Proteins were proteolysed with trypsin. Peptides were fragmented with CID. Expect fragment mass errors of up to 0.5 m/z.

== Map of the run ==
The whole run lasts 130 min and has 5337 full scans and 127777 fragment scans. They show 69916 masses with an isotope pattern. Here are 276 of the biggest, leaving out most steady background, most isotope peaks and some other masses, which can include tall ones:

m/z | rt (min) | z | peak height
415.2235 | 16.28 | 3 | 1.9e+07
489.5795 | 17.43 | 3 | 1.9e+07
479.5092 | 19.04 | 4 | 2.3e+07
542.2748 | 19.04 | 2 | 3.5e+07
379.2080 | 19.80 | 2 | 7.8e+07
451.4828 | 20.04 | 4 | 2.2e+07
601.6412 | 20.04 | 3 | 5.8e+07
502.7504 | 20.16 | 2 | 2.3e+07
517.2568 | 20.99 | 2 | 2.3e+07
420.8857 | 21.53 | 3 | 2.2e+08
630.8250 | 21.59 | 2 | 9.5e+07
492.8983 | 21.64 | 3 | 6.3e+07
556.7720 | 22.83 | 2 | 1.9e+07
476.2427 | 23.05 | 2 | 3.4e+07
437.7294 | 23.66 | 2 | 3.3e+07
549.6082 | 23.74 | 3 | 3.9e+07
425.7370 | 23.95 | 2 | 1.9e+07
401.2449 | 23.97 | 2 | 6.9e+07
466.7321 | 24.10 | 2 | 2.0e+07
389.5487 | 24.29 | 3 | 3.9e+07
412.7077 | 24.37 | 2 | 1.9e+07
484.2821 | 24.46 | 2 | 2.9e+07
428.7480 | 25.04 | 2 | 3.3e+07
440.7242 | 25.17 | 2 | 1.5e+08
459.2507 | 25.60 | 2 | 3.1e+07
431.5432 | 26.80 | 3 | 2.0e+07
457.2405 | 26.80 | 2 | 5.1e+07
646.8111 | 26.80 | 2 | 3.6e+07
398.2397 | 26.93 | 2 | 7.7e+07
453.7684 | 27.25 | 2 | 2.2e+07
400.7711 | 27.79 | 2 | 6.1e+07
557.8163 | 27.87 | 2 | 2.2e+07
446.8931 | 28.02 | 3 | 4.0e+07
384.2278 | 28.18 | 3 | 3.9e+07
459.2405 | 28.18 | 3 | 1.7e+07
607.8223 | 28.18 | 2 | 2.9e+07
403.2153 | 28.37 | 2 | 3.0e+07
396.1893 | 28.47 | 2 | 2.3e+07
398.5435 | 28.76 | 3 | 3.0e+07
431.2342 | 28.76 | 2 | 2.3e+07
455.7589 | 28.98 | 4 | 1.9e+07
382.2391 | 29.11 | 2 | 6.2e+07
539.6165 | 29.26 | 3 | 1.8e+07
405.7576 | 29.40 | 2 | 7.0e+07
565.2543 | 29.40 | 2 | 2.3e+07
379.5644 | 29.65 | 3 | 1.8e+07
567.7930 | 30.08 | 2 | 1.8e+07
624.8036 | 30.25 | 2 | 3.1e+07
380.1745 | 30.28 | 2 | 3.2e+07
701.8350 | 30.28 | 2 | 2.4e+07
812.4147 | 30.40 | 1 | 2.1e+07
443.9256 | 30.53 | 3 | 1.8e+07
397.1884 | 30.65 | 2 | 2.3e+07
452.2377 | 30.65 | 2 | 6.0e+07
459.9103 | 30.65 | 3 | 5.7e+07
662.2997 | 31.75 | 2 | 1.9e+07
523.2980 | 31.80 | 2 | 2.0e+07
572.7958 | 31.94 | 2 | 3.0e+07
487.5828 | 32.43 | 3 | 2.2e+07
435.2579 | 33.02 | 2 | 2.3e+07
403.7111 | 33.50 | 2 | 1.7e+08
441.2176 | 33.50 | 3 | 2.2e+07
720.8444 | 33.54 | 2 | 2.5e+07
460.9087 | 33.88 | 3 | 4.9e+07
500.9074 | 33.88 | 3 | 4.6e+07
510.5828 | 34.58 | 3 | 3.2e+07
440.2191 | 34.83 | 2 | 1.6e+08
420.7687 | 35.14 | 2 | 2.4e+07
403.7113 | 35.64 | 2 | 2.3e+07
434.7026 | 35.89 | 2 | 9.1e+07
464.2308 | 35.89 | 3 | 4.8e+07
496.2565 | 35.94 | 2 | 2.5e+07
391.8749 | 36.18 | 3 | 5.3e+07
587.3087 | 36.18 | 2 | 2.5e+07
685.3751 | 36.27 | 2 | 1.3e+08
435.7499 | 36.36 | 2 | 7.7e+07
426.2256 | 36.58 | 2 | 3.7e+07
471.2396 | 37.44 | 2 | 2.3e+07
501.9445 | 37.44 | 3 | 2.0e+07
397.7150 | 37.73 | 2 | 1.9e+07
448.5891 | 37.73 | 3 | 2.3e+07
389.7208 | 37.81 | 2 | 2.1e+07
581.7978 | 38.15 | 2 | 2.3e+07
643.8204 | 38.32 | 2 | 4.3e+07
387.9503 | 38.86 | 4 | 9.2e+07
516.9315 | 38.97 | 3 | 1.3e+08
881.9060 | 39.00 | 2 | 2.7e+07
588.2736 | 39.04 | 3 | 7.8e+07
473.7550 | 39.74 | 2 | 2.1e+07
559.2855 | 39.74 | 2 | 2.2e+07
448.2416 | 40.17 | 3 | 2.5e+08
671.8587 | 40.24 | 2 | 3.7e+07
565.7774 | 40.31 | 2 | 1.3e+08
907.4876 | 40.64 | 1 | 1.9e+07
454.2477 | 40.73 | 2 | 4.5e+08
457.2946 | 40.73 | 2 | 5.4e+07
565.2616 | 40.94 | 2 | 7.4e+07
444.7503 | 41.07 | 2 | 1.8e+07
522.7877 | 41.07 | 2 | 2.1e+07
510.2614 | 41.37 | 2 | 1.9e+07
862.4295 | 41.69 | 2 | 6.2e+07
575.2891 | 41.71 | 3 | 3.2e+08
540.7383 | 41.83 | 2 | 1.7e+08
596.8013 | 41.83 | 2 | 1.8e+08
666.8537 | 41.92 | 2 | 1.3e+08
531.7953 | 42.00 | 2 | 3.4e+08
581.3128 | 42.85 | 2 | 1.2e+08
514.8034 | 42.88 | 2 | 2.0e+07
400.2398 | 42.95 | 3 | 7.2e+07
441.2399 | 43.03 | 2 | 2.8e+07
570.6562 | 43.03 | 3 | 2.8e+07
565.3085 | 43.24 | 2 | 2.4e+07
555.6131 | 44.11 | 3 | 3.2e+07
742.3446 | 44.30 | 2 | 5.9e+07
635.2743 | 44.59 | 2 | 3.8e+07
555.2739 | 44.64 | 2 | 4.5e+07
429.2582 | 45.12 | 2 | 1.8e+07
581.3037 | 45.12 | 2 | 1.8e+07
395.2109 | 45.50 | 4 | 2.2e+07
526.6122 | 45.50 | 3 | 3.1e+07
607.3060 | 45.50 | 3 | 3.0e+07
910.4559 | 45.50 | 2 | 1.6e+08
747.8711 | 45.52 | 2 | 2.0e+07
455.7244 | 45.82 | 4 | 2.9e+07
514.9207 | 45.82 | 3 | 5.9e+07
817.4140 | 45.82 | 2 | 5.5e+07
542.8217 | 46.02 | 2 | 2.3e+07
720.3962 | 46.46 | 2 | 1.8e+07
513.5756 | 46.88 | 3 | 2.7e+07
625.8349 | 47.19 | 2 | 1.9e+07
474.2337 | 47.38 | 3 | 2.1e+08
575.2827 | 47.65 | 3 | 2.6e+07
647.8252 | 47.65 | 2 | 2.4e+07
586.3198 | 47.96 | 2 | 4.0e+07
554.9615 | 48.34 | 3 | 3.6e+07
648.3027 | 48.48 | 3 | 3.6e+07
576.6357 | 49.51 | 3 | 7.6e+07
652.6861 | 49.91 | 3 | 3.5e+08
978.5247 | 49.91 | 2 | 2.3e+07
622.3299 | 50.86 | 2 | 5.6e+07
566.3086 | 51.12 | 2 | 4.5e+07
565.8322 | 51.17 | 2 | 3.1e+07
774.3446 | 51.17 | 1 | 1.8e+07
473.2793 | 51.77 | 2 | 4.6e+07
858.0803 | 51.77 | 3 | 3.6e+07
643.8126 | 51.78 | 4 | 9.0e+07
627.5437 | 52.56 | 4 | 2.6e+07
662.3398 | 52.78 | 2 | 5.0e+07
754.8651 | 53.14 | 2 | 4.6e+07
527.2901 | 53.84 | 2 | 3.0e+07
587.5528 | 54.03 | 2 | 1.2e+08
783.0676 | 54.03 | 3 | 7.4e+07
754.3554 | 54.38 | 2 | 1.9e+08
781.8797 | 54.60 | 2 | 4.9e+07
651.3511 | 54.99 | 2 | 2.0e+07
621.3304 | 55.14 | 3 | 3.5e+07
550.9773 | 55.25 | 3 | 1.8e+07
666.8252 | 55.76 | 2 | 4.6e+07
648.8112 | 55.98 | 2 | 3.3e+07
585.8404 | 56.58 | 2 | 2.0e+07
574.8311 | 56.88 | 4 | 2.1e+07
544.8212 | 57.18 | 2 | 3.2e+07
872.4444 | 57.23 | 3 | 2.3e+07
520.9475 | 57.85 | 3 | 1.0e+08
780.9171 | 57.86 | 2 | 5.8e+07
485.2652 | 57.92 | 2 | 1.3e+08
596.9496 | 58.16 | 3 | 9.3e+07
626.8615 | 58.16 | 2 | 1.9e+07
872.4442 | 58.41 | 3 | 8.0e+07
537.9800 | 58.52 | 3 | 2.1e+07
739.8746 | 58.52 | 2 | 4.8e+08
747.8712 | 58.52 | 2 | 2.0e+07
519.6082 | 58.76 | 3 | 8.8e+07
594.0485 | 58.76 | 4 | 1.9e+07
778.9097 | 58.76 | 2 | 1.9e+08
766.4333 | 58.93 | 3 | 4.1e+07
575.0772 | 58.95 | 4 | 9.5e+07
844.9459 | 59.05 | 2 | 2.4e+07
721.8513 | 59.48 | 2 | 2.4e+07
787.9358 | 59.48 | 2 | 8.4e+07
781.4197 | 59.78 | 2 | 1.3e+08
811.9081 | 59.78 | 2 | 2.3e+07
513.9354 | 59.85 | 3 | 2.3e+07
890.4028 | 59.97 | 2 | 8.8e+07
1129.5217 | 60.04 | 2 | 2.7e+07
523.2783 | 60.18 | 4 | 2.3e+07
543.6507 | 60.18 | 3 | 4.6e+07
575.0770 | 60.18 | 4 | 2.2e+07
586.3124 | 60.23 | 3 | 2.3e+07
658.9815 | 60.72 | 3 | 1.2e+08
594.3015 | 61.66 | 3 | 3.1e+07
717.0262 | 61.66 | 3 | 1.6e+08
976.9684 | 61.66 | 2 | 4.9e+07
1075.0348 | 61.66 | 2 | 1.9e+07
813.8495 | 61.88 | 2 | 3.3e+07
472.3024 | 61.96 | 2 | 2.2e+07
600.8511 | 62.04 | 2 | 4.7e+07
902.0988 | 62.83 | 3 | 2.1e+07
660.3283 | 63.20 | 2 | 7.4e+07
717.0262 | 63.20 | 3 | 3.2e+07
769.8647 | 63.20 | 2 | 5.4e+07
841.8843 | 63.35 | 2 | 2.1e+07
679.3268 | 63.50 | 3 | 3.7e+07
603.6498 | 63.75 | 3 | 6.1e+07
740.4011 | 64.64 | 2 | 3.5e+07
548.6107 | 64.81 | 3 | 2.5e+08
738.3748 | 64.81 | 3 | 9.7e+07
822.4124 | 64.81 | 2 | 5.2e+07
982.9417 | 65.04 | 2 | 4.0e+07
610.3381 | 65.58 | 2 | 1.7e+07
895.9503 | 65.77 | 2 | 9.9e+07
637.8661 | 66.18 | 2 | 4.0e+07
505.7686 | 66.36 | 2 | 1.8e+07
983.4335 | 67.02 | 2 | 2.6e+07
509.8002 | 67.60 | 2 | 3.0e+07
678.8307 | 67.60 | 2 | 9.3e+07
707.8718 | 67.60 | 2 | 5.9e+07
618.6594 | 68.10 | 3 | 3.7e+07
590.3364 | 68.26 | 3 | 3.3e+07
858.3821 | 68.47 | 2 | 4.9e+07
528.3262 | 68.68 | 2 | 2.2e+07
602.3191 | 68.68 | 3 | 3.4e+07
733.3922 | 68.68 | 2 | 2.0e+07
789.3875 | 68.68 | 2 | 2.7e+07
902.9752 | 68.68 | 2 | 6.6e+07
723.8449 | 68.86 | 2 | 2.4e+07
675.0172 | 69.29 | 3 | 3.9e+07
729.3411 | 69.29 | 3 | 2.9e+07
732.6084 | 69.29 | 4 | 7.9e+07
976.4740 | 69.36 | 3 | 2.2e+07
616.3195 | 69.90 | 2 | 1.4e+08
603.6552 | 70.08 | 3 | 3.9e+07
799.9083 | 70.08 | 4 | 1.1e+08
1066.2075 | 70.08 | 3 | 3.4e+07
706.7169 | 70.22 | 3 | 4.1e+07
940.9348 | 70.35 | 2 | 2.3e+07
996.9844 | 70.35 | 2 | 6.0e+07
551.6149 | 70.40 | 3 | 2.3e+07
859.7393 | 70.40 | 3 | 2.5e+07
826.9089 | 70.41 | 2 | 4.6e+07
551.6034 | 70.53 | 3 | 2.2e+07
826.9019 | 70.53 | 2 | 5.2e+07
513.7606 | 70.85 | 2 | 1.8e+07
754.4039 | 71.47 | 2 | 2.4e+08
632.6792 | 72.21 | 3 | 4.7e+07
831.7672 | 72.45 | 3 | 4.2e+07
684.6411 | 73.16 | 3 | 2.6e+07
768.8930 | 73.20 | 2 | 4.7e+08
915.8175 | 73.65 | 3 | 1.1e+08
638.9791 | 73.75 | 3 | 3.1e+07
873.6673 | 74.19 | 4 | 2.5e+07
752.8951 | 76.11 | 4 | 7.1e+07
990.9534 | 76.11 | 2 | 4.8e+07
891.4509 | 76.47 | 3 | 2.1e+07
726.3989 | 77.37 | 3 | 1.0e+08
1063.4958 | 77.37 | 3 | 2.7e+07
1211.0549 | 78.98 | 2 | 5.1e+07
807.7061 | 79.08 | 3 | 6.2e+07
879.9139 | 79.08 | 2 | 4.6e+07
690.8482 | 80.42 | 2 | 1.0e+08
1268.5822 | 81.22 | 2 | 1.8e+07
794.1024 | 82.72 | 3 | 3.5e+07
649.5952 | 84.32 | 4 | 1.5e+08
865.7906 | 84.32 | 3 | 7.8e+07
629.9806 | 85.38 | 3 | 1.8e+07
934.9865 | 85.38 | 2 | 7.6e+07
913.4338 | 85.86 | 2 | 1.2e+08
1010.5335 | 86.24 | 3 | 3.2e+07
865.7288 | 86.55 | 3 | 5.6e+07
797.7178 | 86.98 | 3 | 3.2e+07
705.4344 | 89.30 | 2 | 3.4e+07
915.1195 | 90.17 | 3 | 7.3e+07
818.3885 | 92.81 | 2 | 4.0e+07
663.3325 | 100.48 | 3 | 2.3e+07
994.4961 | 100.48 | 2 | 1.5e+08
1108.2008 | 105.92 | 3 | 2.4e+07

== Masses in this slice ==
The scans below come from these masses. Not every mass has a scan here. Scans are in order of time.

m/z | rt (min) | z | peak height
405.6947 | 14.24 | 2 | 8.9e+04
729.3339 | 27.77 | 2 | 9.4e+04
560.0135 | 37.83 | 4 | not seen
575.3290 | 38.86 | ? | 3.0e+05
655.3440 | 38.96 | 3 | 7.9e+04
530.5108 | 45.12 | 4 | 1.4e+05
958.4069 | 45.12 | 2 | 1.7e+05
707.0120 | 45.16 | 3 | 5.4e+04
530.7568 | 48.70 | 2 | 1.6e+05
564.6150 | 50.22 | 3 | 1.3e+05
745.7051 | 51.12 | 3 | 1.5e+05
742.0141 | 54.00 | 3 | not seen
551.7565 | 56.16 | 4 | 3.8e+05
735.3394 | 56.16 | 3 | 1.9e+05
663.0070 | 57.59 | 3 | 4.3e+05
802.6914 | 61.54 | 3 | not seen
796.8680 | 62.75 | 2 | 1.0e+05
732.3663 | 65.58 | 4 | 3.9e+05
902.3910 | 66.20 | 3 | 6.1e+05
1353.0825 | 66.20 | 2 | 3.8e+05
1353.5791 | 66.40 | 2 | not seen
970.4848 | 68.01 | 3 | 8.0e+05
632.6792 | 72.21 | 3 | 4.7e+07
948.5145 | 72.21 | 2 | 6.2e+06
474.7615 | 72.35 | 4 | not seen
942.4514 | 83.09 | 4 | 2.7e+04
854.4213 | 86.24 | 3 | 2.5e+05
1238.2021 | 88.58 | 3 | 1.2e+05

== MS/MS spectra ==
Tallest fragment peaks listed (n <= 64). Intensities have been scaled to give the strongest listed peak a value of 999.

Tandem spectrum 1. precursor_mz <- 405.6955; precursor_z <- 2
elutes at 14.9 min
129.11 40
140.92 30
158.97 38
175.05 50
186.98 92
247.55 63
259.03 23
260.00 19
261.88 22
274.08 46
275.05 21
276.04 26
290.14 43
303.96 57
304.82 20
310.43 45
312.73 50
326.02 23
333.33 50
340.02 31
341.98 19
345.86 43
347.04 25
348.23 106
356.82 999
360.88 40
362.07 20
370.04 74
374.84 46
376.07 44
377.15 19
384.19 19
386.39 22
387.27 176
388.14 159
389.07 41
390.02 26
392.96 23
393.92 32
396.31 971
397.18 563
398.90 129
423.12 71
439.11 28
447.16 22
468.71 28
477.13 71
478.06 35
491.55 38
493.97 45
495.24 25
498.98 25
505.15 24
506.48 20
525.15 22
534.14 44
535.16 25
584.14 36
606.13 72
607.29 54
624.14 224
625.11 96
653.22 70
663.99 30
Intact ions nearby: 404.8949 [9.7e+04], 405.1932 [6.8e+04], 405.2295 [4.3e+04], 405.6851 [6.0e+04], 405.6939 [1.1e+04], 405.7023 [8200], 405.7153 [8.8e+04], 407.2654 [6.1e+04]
Peptide call: AGGM[+15.9949]ATTGK as its M+1 isotope
Confidence in the match: uncertain
Competing matches: AGFGAMEK (outside chance)
Fragment annotation under the best match: 186.98 [y2-NH3], 396.31 [p-H2O^2], 505.15 [b6], 624.14 [y6], 625.11 [y6 iso1]

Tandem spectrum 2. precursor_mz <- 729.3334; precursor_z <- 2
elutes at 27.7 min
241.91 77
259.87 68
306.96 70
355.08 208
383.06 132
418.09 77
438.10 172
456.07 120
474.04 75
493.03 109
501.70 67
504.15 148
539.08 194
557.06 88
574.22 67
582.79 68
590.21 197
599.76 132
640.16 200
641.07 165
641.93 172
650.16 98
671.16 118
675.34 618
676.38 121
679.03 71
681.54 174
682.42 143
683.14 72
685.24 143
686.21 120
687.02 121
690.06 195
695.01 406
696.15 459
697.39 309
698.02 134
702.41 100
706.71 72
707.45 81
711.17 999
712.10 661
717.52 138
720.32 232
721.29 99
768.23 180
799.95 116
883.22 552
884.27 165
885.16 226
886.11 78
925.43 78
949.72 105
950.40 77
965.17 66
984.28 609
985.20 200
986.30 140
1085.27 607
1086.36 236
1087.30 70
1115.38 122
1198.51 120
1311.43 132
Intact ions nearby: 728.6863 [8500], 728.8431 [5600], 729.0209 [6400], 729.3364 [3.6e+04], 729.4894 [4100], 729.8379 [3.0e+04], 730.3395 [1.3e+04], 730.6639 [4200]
Peptide call: TGTLTTN[+0.9840]QM[+15.9949]SVC[+57.0215]K
Confidence in the match: probable
Competing matches: TGTLTTNQ[+0.9840]M[+15.9949]SVC[+57.0215]K (outside chance)
Fragment annotation under the best match: 241.91 [b3-H2O], 259.87 [b3], 306.96 [y2], 355.08 [b4-H2O], 456.07 [b5-H2O], 474.04 [b5], 493.03 [y4], 599.76 [y10^2], 640.16 [y5], 650.16 [y11^2], 690.06 [b7], 720.32 [p-H2O^2], 768.23 [y6], 883.22 [y7], 884.27 [y7 iso1], 965.17 [b9], 984.28 [y8], 985.20 [y8 iso1], 1085.27 [y9], 1086.36 [y9 iso1], 1198.51 [y10], 1311.43 [b12]

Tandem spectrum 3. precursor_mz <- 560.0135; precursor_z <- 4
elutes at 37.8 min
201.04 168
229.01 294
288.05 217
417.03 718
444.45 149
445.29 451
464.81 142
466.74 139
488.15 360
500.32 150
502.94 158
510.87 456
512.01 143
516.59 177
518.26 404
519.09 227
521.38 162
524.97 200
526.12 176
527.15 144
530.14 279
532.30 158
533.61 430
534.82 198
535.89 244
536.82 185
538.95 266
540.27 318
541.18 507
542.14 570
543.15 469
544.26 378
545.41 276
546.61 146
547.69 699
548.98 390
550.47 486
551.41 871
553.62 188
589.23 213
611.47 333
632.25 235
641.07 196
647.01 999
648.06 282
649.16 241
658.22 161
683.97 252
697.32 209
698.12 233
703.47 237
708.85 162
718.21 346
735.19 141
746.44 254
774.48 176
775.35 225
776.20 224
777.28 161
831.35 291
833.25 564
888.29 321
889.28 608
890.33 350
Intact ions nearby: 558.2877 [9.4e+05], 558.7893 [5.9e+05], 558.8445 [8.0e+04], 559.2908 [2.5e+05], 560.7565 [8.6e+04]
Peptide call: GGFNRGGGGGGFNRGGGSNNHFR as its M+1 isotope
Confidence in the match: uncertain
Competing matches: VSIDGSESVAGTGMIGENEQEK (outside chance)
Fragment annotation under the best match: 532.30 [b5], 551.41 [y10^2], 589.23 [b6], 703.47 [b16^2 or b8], 774.48 [y6], 775.35 [b18^2], 831.35 [y7], 888.29 [y8], 889.28 [b20^2]

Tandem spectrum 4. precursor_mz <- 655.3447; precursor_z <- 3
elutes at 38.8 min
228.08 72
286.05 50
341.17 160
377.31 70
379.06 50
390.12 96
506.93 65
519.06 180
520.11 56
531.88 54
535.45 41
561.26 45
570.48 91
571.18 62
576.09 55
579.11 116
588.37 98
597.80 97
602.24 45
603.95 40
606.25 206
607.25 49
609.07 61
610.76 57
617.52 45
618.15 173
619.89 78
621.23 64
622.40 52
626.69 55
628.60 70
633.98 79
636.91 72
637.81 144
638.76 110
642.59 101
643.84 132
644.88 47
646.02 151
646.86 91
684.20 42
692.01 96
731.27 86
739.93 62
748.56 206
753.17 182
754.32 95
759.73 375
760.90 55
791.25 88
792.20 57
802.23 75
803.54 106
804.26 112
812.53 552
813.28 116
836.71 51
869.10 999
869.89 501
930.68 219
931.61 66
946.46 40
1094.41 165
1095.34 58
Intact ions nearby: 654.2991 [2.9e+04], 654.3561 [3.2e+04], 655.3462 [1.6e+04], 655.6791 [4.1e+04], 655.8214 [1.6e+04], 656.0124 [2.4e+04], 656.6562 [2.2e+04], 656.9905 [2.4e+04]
Peptide call: NLLQQEEERAPATSHLK
Confidence in the match: probable
Fragment annotation: 228.08 [b2], 341.17 [b3], 377.31 [y7^2], 606.25 [b10^2], 619.89 [y11^2], 646.02 [b11-H2O^2], 748.56 [y13^2], 753.17 [y7], 754.32 [y7 iso1], 803.54 [y14-H2O^2], 812.53 [y14^2], 869.10 [y15^2]

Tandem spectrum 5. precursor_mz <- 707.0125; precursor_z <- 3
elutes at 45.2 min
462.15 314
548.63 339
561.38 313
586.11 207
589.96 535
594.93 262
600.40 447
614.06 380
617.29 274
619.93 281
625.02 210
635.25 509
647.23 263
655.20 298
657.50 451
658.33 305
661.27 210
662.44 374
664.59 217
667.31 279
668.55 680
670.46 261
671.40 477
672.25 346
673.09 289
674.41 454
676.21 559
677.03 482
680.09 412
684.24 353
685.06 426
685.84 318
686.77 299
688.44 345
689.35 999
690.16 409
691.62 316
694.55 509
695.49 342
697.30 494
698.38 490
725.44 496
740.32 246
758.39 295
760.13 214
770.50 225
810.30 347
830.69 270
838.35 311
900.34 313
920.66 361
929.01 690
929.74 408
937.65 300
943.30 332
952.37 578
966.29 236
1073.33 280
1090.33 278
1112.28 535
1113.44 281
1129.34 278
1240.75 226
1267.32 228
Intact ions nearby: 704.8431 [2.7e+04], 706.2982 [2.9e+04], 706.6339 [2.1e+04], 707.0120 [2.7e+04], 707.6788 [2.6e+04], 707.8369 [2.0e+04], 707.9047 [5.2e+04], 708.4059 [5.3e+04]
Peptide call: VYGHNVISHNGMIYC[+57.0215]LGGK
Confidence in the match: secure
Fragment annotation: 561.38 [b10^2], 589.96 [b11^2], 619.93 [y17^3], 655.20 [b12^2], 670.46 [b6], 697.30 [y6], 725.44 [y13^2], 810.30 [y7], 900.34 [y16^2], 929.01 [y17^2]

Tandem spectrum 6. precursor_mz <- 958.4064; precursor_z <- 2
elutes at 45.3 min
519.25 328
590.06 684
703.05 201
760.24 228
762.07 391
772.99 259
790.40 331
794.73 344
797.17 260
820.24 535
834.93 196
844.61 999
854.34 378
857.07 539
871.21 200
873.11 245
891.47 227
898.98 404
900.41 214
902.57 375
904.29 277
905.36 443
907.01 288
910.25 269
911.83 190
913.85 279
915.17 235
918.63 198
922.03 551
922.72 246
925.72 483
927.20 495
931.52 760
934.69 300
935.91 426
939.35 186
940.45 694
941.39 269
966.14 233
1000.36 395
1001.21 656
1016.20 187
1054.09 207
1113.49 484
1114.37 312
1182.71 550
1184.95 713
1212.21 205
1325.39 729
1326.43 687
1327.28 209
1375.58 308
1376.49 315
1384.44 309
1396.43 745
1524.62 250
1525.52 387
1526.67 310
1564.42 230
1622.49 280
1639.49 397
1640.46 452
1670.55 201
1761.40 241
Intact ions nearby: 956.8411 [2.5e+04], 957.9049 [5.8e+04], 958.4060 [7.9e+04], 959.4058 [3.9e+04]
Peptide call: no peptide assigned

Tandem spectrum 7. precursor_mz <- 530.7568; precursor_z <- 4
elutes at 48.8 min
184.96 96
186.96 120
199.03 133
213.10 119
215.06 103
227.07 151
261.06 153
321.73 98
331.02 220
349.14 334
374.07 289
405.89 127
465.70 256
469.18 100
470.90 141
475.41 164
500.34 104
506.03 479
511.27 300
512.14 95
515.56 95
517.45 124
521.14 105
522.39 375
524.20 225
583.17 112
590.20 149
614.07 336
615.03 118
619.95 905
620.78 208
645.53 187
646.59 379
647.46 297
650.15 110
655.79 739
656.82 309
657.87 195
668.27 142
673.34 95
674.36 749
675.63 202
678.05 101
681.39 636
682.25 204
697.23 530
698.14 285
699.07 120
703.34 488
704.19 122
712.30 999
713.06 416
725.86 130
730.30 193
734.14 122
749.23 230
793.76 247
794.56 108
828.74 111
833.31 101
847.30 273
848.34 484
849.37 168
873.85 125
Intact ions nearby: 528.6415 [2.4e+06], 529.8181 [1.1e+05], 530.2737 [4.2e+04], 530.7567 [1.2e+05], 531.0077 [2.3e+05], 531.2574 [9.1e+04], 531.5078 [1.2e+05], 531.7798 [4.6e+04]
Compared with scan 5, the neutral mass is about 0.98 Da heavier. Shared peaks include scan 5's b11^2, y6 and y13^2.
Peptide call: VYGHNVISHN[+0.9840]GMIYC[+57.0215]LGGK
Confidence in the match: probable
Fragment annotation: 261.06 [y3], 349.14 [y6^2], 374.07 [y4], 405.89 [y7^2], 590.20 [b11^2], 655.79 [b12^2], 674.36 [y18^3], 697.23 [y6], 698.14 [y6 iso1], 703.34 [b13-H2O^2], 712.30 [b13^2], 725.86 [y13^2], 873.85 [b15^2]

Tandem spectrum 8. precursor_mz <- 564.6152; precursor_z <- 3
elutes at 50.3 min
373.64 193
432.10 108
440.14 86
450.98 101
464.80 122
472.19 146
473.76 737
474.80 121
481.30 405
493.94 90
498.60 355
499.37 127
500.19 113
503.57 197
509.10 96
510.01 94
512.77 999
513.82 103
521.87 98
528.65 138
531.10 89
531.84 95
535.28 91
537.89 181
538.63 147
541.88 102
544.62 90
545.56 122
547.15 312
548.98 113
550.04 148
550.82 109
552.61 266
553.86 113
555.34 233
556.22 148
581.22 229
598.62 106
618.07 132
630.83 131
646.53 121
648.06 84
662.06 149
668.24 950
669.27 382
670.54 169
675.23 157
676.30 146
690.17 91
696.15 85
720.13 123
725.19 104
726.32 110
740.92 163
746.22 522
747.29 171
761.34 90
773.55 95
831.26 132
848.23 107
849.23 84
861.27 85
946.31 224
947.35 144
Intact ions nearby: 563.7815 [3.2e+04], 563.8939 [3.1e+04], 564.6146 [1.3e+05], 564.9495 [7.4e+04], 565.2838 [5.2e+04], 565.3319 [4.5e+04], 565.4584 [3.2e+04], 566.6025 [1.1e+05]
Peptide call: KALSSMGAN[+0.9840]YSSYLAK
Confidence in the match: secure
Fragment annotation: 373.64 [b8^2], 473.76 [y8^2], 509.10 [y9^2], 512.77 [b10^2], 537.89 [y10^2], 547.15 [b11-H2O^2], 581.22 [y5], 668.24 [y6], 669.27 [y6 iso1], 675.23 [b7], 690.17 [y13^2], 746.22 [b8], 747.29 [b8 iso1], 831.26 [y7], 861.27 [b9], 946.31 [y8], 947.35 [y8 iso1]

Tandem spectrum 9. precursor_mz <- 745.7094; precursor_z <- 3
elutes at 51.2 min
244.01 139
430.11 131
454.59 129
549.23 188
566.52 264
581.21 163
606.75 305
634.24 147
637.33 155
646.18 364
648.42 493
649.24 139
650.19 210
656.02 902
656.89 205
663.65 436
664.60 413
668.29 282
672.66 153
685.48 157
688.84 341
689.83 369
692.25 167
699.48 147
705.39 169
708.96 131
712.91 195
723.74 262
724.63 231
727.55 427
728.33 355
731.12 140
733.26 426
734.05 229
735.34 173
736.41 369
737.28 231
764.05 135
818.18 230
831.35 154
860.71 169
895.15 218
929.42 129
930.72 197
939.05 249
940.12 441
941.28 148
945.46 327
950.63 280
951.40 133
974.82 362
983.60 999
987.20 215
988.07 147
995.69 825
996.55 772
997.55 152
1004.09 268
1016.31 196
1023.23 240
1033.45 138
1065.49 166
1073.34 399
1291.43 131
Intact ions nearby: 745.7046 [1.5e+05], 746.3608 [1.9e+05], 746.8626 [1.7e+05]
Peptide call: MLIN[+0.9840]QHTLIFDGSTNPAHPK
Confidence in the match: outside chance
Competing matches: MLINQ[+0.9840]HTLIFDGSTNPAHPK (outside chance); MLINQHTLIFDGSTN[+0.9840]PAHPK (outside chance)
Fragment annotation under the best match: 244.01 [y2], 549.23 [y5], 606.75 [b10^2], 727.55 [b13-H2O^2], 736.41 [b13^2], 818.18 [y15^2], 1065.49 [b9]

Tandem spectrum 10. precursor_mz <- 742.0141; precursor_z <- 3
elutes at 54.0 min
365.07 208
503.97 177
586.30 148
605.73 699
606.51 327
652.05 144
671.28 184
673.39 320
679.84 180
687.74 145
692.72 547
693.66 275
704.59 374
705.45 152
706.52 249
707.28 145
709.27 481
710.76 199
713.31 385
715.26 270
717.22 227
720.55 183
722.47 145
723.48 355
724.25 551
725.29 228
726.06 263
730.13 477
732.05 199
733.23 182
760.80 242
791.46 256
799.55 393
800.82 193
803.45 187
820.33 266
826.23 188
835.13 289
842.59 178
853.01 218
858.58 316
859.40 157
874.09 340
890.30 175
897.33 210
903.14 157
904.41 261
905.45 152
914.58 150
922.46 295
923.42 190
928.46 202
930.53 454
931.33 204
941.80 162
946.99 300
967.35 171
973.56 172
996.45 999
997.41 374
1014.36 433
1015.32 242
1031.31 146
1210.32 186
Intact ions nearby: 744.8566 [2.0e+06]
Peptide call: VTAVNAAGNSEPSEASNFISCR
Confidence in the match: probable
Fragment annotation: 365.07 [y3], 605.73 [y11^2], 799.55 [y15^2], 835.13 [y16^2], 874.09 [b18^2], 897.33 [y8], 930.53 [b19^2], 1014.36 [b11], 1015.32 [b11 iso1]

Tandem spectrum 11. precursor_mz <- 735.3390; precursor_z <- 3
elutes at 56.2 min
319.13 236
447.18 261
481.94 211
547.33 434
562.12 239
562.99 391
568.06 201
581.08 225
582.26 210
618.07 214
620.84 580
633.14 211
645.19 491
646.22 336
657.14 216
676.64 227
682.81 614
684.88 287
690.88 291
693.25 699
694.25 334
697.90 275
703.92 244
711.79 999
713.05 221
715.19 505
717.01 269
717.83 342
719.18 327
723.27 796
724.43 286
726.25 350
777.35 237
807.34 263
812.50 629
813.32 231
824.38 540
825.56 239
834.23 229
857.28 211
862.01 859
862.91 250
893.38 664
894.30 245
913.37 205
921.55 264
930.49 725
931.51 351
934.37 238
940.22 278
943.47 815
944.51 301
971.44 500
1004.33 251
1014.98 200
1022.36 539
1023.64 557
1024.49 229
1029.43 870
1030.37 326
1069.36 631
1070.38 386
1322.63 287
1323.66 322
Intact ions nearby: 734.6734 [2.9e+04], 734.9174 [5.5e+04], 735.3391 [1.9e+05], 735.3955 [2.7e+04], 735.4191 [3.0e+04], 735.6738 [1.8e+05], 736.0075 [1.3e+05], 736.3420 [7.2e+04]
Peptide call: ASGEHVTEEEIESLMKDGDK
Confidence in the match: secure
Fragment annotation: 319.13 [y3], 447.18 [y8^2], 562.12 [y5], 568.06 [y10^2], 581.08 [b6], 620.84 [y16^3], 633.14 [y11^2], 682.81 [y18^3], 690.88 [b13-H2O^2], 693.25 [y6], 694.25 [y6 iso1], 711.79 [y19^3], 812.50 [y14^2], 862.01 [y15^2], 893.38 [y8], 894.30 [y8 iso1], 921.55 [y16-H2O^2], 930.49 [y16^2], 934.37 [b17-H2O^2], 940.22 [b9], 943.47 [b17^2], 1004.33 [y9-H2O], 1022.36 [y9], 1023.64 [y18^2], 1029.43 [b19^2], 1069.36 [b10], 1070.38 [b10 iso1]

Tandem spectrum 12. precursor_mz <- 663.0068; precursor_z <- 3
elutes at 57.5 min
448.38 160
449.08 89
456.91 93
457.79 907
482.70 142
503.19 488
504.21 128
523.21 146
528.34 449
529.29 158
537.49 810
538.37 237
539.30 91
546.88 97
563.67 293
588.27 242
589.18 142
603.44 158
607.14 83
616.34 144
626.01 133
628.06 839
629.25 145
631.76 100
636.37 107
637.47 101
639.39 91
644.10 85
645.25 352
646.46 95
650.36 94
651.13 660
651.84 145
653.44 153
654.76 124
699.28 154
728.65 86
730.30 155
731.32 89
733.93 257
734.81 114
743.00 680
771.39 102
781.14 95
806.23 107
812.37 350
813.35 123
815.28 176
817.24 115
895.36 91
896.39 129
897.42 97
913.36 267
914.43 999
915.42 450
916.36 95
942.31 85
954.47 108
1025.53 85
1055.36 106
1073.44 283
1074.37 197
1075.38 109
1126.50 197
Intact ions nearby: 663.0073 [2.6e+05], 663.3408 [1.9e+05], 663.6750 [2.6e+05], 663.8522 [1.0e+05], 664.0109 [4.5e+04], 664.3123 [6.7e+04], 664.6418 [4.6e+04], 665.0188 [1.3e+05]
Peptide call: EHLGYVLTC[+57.0215]PSNLGTGLR
Confidence in the match: secure
Fragment annotation: 457.79 [y9^2], 503.19 [y5], 504.21 [y5 iso1], 528.34 [b9-H2O^2], 537.49 [b9^2 or y10^2], 588.27 [y11^2], 616.34 [y6], 645.25 [y12^2], 699.28 [b6], 730.30 [y7], 731.32 [y7 iso1], 743.00 [b13^2], 771.39 [b14^2], 812.37 [b7], 813.35 [b7 iso1], 817.24 [y8], 895.36 [b8-H2O], 913.36 [b8], 914.43 [y9], 915.42 [y9 iso1], 1073.44 [b9]

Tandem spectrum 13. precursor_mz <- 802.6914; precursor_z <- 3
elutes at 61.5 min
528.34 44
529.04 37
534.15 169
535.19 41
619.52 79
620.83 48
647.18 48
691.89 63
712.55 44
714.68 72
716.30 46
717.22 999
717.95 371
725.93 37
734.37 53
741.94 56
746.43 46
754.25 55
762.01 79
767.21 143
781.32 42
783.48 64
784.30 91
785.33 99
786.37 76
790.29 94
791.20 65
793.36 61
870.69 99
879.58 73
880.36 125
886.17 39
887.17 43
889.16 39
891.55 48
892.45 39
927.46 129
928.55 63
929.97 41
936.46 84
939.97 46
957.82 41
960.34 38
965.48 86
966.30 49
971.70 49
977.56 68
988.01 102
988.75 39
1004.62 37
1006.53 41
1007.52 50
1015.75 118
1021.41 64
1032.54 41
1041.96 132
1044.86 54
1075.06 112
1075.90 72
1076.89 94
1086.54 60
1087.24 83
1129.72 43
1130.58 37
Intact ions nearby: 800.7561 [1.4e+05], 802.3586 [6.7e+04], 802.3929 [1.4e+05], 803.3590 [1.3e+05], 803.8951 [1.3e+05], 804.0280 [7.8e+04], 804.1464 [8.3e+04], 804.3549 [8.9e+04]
Peptide call: VSINDSGEYTC[+57.0215]MAENSIGTAASK as its M+1 isotope
Confidence in the match: favoured
Fragment annotation: 534.15 [y6], 535.19 [y6 iso1], 734.37 [y8], 784.30 [b8-H2O], 785.33 [b8-NH3], 927.46 [b17-H2O^2], 936.46 [b17^2], 965.48 [b9], 966.30 [b9 iso1], 977.56 [y10], 1015.75 [b19^2], 1041.96 [b20-H2O^2]

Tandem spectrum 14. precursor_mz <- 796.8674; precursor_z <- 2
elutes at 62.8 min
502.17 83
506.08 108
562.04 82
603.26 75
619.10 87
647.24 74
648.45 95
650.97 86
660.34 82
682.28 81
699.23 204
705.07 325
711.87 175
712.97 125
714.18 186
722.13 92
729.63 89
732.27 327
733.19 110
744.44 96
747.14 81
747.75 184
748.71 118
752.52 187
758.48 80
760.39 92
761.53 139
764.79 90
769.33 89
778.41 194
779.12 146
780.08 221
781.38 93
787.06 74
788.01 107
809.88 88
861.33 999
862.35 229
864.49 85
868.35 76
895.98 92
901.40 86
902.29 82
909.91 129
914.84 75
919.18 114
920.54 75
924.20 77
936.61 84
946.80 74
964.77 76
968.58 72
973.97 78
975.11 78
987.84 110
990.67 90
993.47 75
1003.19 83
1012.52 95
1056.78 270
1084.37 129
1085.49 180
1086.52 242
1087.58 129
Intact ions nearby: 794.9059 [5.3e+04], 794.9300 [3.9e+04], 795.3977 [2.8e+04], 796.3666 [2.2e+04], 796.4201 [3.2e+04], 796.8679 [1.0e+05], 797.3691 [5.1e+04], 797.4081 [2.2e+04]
Peptide call: AVSMDDIPIEDTRM
Confidence in the match: secure
Fragment annotation: 619.10 [b6], 732.27 [b7], 733.19 [b7 iso1], 761.53 [y13^2], 788.01 [p-H2O^2], 861.33 [y7], 862.35 [y7 iso1]

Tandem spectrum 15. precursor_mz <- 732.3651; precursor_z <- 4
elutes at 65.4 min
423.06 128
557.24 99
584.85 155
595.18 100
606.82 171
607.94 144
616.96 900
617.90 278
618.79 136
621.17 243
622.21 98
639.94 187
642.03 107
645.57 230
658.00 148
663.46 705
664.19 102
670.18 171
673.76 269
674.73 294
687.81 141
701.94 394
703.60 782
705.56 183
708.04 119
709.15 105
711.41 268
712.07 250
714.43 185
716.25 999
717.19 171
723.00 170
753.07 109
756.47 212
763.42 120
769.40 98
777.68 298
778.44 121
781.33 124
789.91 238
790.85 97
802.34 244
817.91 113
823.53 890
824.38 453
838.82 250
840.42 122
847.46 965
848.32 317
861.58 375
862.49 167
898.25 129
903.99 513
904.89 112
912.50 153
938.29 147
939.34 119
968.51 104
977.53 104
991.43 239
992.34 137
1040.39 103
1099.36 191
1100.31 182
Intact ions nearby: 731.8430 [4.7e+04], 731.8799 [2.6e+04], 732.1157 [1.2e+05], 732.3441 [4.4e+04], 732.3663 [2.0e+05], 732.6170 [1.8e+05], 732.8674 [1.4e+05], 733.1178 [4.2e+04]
Peptide call: DTQLHLDDALRGQDDLKEQLAM[+15.9949]VER as its M+1 isotope
Confidence in the match: probable
Fragment annotation: 595.18 [b5], 616.96 [y10^2], 621.17 [y5], 622.21 [y5 iso1], 663.46 [y17^3], 701.94 [y18^3], 789.91 [b14^2], 823.53 [y21^3 or b7], 847.46 [b15^2], 903.99 [b16^2 or y23^3], 938.29 [b8], 991.43 [y8], 992.34 [y8 iso1]

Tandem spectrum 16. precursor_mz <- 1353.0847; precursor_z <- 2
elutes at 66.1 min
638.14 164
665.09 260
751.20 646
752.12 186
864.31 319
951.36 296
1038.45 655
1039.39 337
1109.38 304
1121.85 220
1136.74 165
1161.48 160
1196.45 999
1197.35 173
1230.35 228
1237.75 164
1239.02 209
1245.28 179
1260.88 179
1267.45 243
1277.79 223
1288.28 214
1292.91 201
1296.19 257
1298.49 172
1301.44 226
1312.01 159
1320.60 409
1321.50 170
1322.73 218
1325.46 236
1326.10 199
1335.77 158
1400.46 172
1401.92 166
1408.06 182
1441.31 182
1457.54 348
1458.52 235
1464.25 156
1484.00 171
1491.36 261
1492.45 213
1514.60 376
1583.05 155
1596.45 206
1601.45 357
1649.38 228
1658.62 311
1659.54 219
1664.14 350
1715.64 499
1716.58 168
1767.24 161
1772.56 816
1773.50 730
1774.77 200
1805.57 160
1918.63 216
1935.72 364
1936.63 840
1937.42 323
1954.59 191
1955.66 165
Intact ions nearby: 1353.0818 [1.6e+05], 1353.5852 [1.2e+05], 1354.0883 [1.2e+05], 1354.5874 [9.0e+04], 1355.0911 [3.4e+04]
Peptide call: GGGGSFGYSYGGGSGGGFSASSLGGGFGGGSR
Confidence in the match: secure
Fragment annotation: 665.09 [b8-H2O], 751.20 [y9], 864.31 [y10], 951.36 [y11], 1038.45 [y12], 1039.39 [y12 iso1], 1109.38 [y13], 1121.85 [y26^2], 1196.45 [y14], 1197.35 [y14 iso1], 1230.35 [b15-H2O], 1239.02 [y28^2], 1267.45 [y29^2], 1296.19 [y30^2], 1325.46 [y15-H2O], 1400.46 [y16], 1457.54 [y17], 1458.52 [y17 iso1], 1514.60 [y18], 1596.45 [b19], 1601.45 [y19], 1658.62 [y20], 1659.54 [y20 iso1], 1715.64 [y21], 1716.58 [y21 iso1], 1772.56 [y22], 1773.50 [y22 iso1], 1935.72 [y23], 1936.63 [b23-H2O], 1954.59 [b23], 1955.66 [b23 iso1]

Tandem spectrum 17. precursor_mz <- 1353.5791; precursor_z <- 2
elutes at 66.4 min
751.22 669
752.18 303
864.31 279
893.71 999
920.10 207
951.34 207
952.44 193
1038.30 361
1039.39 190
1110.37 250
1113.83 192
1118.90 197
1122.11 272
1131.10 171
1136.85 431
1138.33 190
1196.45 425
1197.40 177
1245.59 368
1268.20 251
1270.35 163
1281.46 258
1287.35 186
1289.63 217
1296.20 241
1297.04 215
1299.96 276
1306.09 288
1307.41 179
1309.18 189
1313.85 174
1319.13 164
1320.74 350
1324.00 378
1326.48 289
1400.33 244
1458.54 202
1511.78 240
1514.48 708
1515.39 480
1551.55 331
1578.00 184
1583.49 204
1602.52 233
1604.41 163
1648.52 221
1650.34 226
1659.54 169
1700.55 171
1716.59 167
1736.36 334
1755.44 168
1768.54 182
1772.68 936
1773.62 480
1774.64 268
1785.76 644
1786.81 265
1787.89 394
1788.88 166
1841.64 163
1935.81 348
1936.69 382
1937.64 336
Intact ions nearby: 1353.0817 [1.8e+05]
Peptide call: GGGGSFGYSYGGGSGGGFSASSLGGGFGGGSR as its M+1 isotope
Confidence in the match: favoured
Fragment annotation: 751.22 [y9], 752.18 [y9 iso1], 864.31 [y10], 951.34 [y11], 1038.30 [y12], 1039.39 [y12 iso1], 1122.11 [y26^2], 1196.45 [y14], 1197.40 [y14 iso1], 1287.35 [b16-H2O], 1296.20 [y30^2], 1326.48 [y15-NH3], 1514.48 [y18], 1515.39 [y18 iso1], 1772.68 [y22], 1773.62 [y22 iso1], 1841.64 [b22], 1935.81 [y23], 1936.69 [y23 iso1]

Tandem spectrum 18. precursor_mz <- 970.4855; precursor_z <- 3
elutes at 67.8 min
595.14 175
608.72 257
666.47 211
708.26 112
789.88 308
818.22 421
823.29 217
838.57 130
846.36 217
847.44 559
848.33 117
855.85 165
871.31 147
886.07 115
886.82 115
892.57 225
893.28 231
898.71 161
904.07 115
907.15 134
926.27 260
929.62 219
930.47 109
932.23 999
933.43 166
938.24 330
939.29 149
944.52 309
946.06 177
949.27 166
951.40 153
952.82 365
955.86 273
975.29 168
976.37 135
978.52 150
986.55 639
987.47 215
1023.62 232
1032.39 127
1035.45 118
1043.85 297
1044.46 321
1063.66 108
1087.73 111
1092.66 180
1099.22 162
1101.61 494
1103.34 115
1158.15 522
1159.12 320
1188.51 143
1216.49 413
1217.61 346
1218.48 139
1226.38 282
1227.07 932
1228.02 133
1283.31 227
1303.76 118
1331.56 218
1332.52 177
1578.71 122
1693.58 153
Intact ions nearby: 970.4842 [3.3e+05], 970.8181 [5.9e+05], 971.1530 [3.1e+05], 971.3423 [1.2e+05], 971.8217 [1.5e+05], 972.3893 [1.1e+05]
Peptide call: DTQLHLDDALRGQDDLKEQLAMVER
Confidence in the match: uncertain
Competing matches: DTQLHLDDAIRGQDDLKEQLAMVER (uncertain)
Fragment annotation under the best match: 595.14 [b5], 666.47 [y11^2], 708.26 [b6], 789.88 [b14^2], 818.22 [y21^3], 823.29 [b7], 838.57 [b15-H2O^2], 846.36 [y7], 847.44 [b15^2], 898.71 [y23^3], 904.07 [b16^2], 932.23 [y24^3], 938.24 [b8], 939.29 [b8 iso1], 951.40 [y16^2], 975.29 [y8], 986.55 [y17^2], 1023.62 [b18-H2O^2], 1032.39 [b18^2], 1044.46 [y18^2], 1087.73 [b19-H2O^2], 1101.61 [y19^2], 1158.15 [y20^2], 1188.51 [b21^2], 1216.49 [y10], 1217.61 [y10 iso1], 1227.07 [y21^2], 1283.31 [y22^2], 1303.76 [b23^2], 1331.56 [y11], 1332.52 [y11 iso1], 1578.71 [b14], 1693.58 [b15]

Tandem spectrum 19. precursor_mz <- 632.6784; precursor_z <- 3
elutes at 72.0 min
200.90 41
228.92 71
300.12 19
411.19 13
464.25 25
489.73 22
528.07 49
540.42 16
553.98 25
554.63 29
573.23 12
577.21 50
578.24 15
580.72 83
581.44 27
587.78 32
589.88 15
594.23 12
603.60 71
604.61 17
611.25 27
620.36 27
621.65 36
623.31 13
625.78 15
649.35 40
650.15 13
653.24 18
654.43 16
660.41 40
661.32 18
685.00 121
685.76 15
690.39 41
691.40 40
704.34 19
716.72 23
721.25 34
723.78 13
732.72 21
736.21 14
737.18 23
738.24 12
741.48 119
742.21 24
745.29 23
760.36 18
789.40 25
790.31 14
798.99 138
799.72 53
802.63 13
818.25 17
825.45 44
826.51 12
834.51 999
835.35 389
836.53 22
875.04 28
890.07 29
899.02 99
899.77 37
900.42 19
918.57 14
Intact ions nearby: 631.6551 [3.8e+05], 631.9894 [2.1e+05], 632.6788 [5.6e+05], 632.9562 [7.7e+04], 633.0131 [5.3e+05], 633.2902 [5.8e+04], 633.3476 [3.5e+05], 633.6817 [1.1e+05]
Peptide call: VEADLAGHGQEVLIGLFK
Confidence in the match: secure
Fragment annotation: 200.90 [a2], 228.92 [b2], 464.25 [y4], 489.73 [b10^2], 528.07 [b5], 577.21 [y5], 578.24 [y5 iso1], 603.60 [b12^2], 649.35 [y12^2], 660.41 [b13^2], 685.00 [y13^2], 690.39 [y6], 716.72 [b14^2], 741.48 [y14^2], 745.29 [b15^2], 789.40 [y7], 790.31 [y7 iso1], 798.99 [y15^2], 834.51 [y16^2], 899.02 [y17^2]

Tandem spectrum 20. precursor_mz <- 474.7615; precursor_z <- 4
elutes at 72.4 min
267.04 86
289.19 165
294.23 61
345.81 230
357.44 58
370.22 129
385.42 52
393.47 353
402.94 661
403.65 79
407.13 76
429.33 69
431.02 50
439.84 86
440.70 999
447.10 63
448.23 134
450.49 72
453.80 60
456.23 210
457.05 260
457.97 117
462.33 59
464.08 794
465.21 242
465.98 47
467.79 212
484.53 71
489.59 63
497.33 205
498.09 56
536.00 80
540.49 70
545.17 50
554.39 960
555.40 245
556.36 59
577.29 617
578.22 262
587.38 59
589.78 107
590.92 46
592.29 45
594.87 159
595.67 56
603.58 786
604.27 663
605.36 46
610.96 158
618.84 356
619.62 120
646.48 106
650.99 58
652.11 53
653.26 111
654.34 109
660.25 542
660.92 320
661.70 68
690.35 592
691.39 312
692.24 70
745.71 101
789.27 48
Same neutral mass as scan 19, at another charge and at about the same time. Recurring here: scan 19's b12^2, b13^2, b15^2, y4, y5 and y6.
Peptide call: VEADLAGHGQEVLIGLFK
Confidence in the match: secure
Fragment annotation: 289.19 [y5^2], 294.23 [y2], 345.81 [y6^2], 407.13 [y3], 457.05 [y13^3], 464.08 [y4], 465.21 [y4 iso1], 554.39 [b11^2], 577.29 [y5], 578.22 [y5 iso1], 594.87 [b12-H2O^2], 603.58 [b12^2], 660.25 [b13^2], 690.35 [y6], 691.39 [y6 iso1], 745.71 [b15^2]

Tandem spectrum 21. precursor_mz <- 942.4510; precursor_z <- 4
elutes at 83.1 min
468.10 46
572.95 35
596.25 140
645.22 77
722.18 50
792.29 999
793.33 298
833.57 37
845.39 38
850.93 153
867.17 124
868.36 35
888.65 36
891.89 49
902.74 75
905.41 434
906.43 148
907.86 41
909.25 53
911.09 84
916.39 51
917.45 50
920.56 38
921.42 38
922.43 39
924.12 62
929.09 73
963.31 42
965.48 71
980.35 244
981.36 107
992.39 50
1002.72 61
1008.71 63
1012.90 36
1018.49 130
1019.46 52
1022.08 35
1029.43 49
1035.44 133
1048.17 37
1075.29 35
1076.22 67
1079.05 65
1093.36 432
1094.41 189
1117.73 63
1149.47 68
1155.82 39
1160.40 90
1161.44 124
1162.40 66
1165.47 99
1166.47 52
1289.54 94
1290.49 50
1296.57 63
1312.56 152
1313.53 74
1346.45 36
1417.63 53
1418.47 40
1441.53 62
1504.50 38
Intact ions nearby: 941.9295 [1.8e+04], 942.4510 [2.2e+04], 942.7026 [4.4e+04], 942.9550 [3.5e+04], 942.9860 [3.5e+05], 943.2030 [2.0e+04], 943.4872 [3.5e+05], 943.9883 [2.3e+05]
Peptide call: RAGAEGSSNVFSM[+15.9949]FDQTQIQEFKEAFTVIDQNR
Confidence in the match: secure
Fragment annotation: 645.22 [y5], 845.39 [y7], 850.93 [b16^2], 965.48 [b18^2], 992.39 [y8], 1022.08 [b19^2], 1160.40 [b31^3]

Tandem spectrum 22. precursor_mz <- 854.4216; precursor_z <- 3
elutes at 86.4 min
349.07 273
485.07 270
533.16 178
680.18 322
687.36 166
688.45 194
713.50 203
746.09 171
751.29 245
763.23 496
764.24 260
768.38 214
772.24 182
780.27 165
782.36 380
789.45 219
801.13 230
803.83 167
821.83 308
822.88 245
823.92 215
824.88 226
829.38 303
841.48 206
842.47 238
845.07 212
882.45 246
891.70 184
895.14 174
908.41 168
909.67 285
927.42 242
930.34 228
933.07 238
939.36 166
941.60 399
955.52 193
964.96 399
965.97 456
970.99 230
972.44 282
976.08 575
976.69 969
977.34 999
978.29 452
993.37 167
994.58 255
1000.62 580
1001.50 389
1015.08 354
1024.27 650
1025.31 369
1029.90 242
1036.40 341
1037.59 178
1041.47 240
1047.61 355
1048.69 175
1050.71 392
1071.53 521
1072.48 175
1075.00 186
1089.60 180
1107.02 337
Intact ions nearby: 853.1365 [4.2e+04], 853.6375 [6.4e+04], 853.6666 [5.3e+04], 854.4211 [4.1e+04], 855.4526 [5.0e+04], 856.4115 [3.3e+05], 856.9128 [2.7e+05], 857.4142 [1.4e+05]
Peptide call: YLYSASIDLNDGNVQDIFALSSR
Confidence in the match: probable
Fragment annotation: 349.07 [y3], 533.16 [y5], 680.18 [y6], 763.23 [b14^2], 768.38 [y14^2], 780.27 [b7-H2O], 824.88 [y15^2], 882.45 [y16^2], 908.41 [y8], 939.36 [y17^2], 941.60 [b17^2], 1015.08 [b18^2], 1036.40 [y9], 1037.59 [y9 iso1], 1050.71 [b19^2], 1107.02 [b20^2]

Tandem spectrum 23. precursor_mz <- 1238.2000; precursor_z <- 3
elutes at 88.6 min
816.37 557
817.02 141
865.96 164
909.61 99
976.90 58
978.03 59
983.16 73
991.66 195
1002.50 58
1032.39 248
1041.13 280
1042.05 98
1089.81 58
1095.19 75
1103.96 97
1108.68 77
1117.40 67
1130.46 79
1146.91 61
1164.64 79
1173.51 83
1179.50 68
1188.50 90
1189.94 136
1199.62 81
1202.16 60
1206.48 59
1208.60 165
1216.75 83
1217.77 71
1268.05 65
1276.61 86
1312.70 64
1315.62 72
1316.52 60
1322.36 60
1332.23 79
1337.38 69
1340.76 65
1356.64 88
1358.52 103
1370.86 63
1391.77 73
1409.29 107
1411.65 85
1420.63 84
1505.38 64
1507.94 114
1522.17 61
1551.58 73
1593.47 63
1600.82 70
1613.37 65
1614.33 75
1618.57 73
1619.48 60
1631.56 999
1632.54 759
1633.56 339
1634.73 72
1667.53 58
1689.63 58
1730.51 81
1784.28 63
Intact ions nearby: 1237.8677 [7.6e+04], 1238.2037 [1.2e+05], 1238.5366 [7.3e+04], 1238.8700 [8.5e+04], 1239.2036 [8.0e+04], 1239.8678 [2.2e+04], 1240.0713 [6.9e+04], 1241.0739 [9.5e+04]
Peptide call: MSLDDWQTHYDILAEYVPNSC[+57.0215]DGETDQFSFK as its M+1 isotope
Confidence in the match: probable
Fragment annotation: 816.37 [y14^2], 865.96 [y15^2], 909.61 [b15^2], 991.66 [b16^2], 1032.39 [b17-NH3^2 or b17-H2O^2], 1041.13 [b17^2], 1103.96 [y19^2], 1173.51 [y10], 1189.94 [b20^2], 1411.65 [b24-H2O^2], 1420.63 [y12 or b24^2], 1618.57 [b13], 1619.48 [b13 iso1], 1631.56 [y14], 1632.54 [y14 iso1], 1689.63 [b14], 1730.51 [y15]

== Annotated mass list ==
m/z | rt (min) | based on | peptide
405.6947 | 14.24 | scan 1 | AGGM[+15.9949]ATTGK as its M+1 isotope (only a guess)
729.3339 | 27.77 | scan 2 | TGTLTTN[+0.9840]QM[+15.9949]SVC[+57.0215]K (site uncertain)
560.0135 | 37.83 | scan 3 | GGFNRGGGGGGFNRGGGSNNHFR as its M+1 isotope (uncertain)
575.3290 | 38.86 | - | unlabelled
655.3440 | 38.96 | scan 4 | NLLQQEEERAPATSHLK
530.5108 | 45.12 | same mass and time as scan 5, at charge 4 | VYGHNVISHNGMIYC[+57.0215]LGGK
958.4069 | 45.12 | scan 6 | unlabelled
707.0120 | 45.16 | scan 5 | VYGHNVISHNGMIYC[+57.0215]LGGK
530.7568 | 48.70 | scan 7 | VYGHNVISHN[+0.9840]GMIYC[+57.0215]LGGK
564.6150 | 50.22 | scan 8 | KALSSMGAN[+0.9840]YSSYLAK
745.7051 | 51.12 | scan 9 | MLIN[+0.9840]QHTLIFDGSTNPAHPK (only a guess)
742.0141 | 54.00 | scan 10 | VTAVNAAGNSEPSEASNFISCR
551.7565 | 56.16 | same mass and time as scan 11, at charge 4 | ASGEHVTEEEIESLMKDGDK
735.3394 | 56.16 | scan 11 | ASGEHVTEEEIESLMKDGDK
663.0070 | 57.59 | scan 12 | EHLGYVLTC[+57.0215]PSNLGTGLR
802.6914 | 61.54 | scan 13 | VSINDSGEYTC[+57.0215]MAENSIGTAASK as its M+1 isotope (uncertain)
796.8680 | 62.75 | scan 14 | AVSMDDIPIEDTRM
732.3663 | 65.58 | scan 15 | DTQLHLDDALRGQDDLKEQLAM[+15.9949]VER as its M+1 isotope
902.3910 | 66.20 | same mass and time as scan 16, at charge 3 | GGGGSFGYSYGGGSGGGFSASSLGGGFGGGSR
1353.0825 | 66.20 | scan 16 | GGGGSFGYSYGGGSGGGFSASSLGGGFGGGSR
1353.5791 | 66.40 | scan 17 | GGGGSFGYSYGGGSGGGFSASSLGGGFGGGSR as its M+1 isotope (uncertain)
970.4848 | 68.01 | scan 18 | DTQLHLDDALRGQDDLKEQLAMVER (I or L uncertain)
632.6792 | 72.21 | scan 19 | VEADLAGHGQEVLIGLFK
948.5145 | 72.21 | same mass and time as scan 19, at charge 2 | VEADLAGHGQEVLIGLFK
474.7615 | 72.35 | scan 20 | VEADLAGHGQEVLIGLFK
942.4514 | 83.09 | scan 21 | RAGAEGSSNVFSM[+15.9949]FDQTQIQEFKEAFTVIDQNR
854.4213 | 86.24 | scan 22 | YLYSASIDLNDGNVQDIFALSSR
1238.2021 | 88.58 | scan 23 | MSLDDWQTHYDILAEYVPNSC[+57.0215]DGETDQFSFK as its M+1 isotope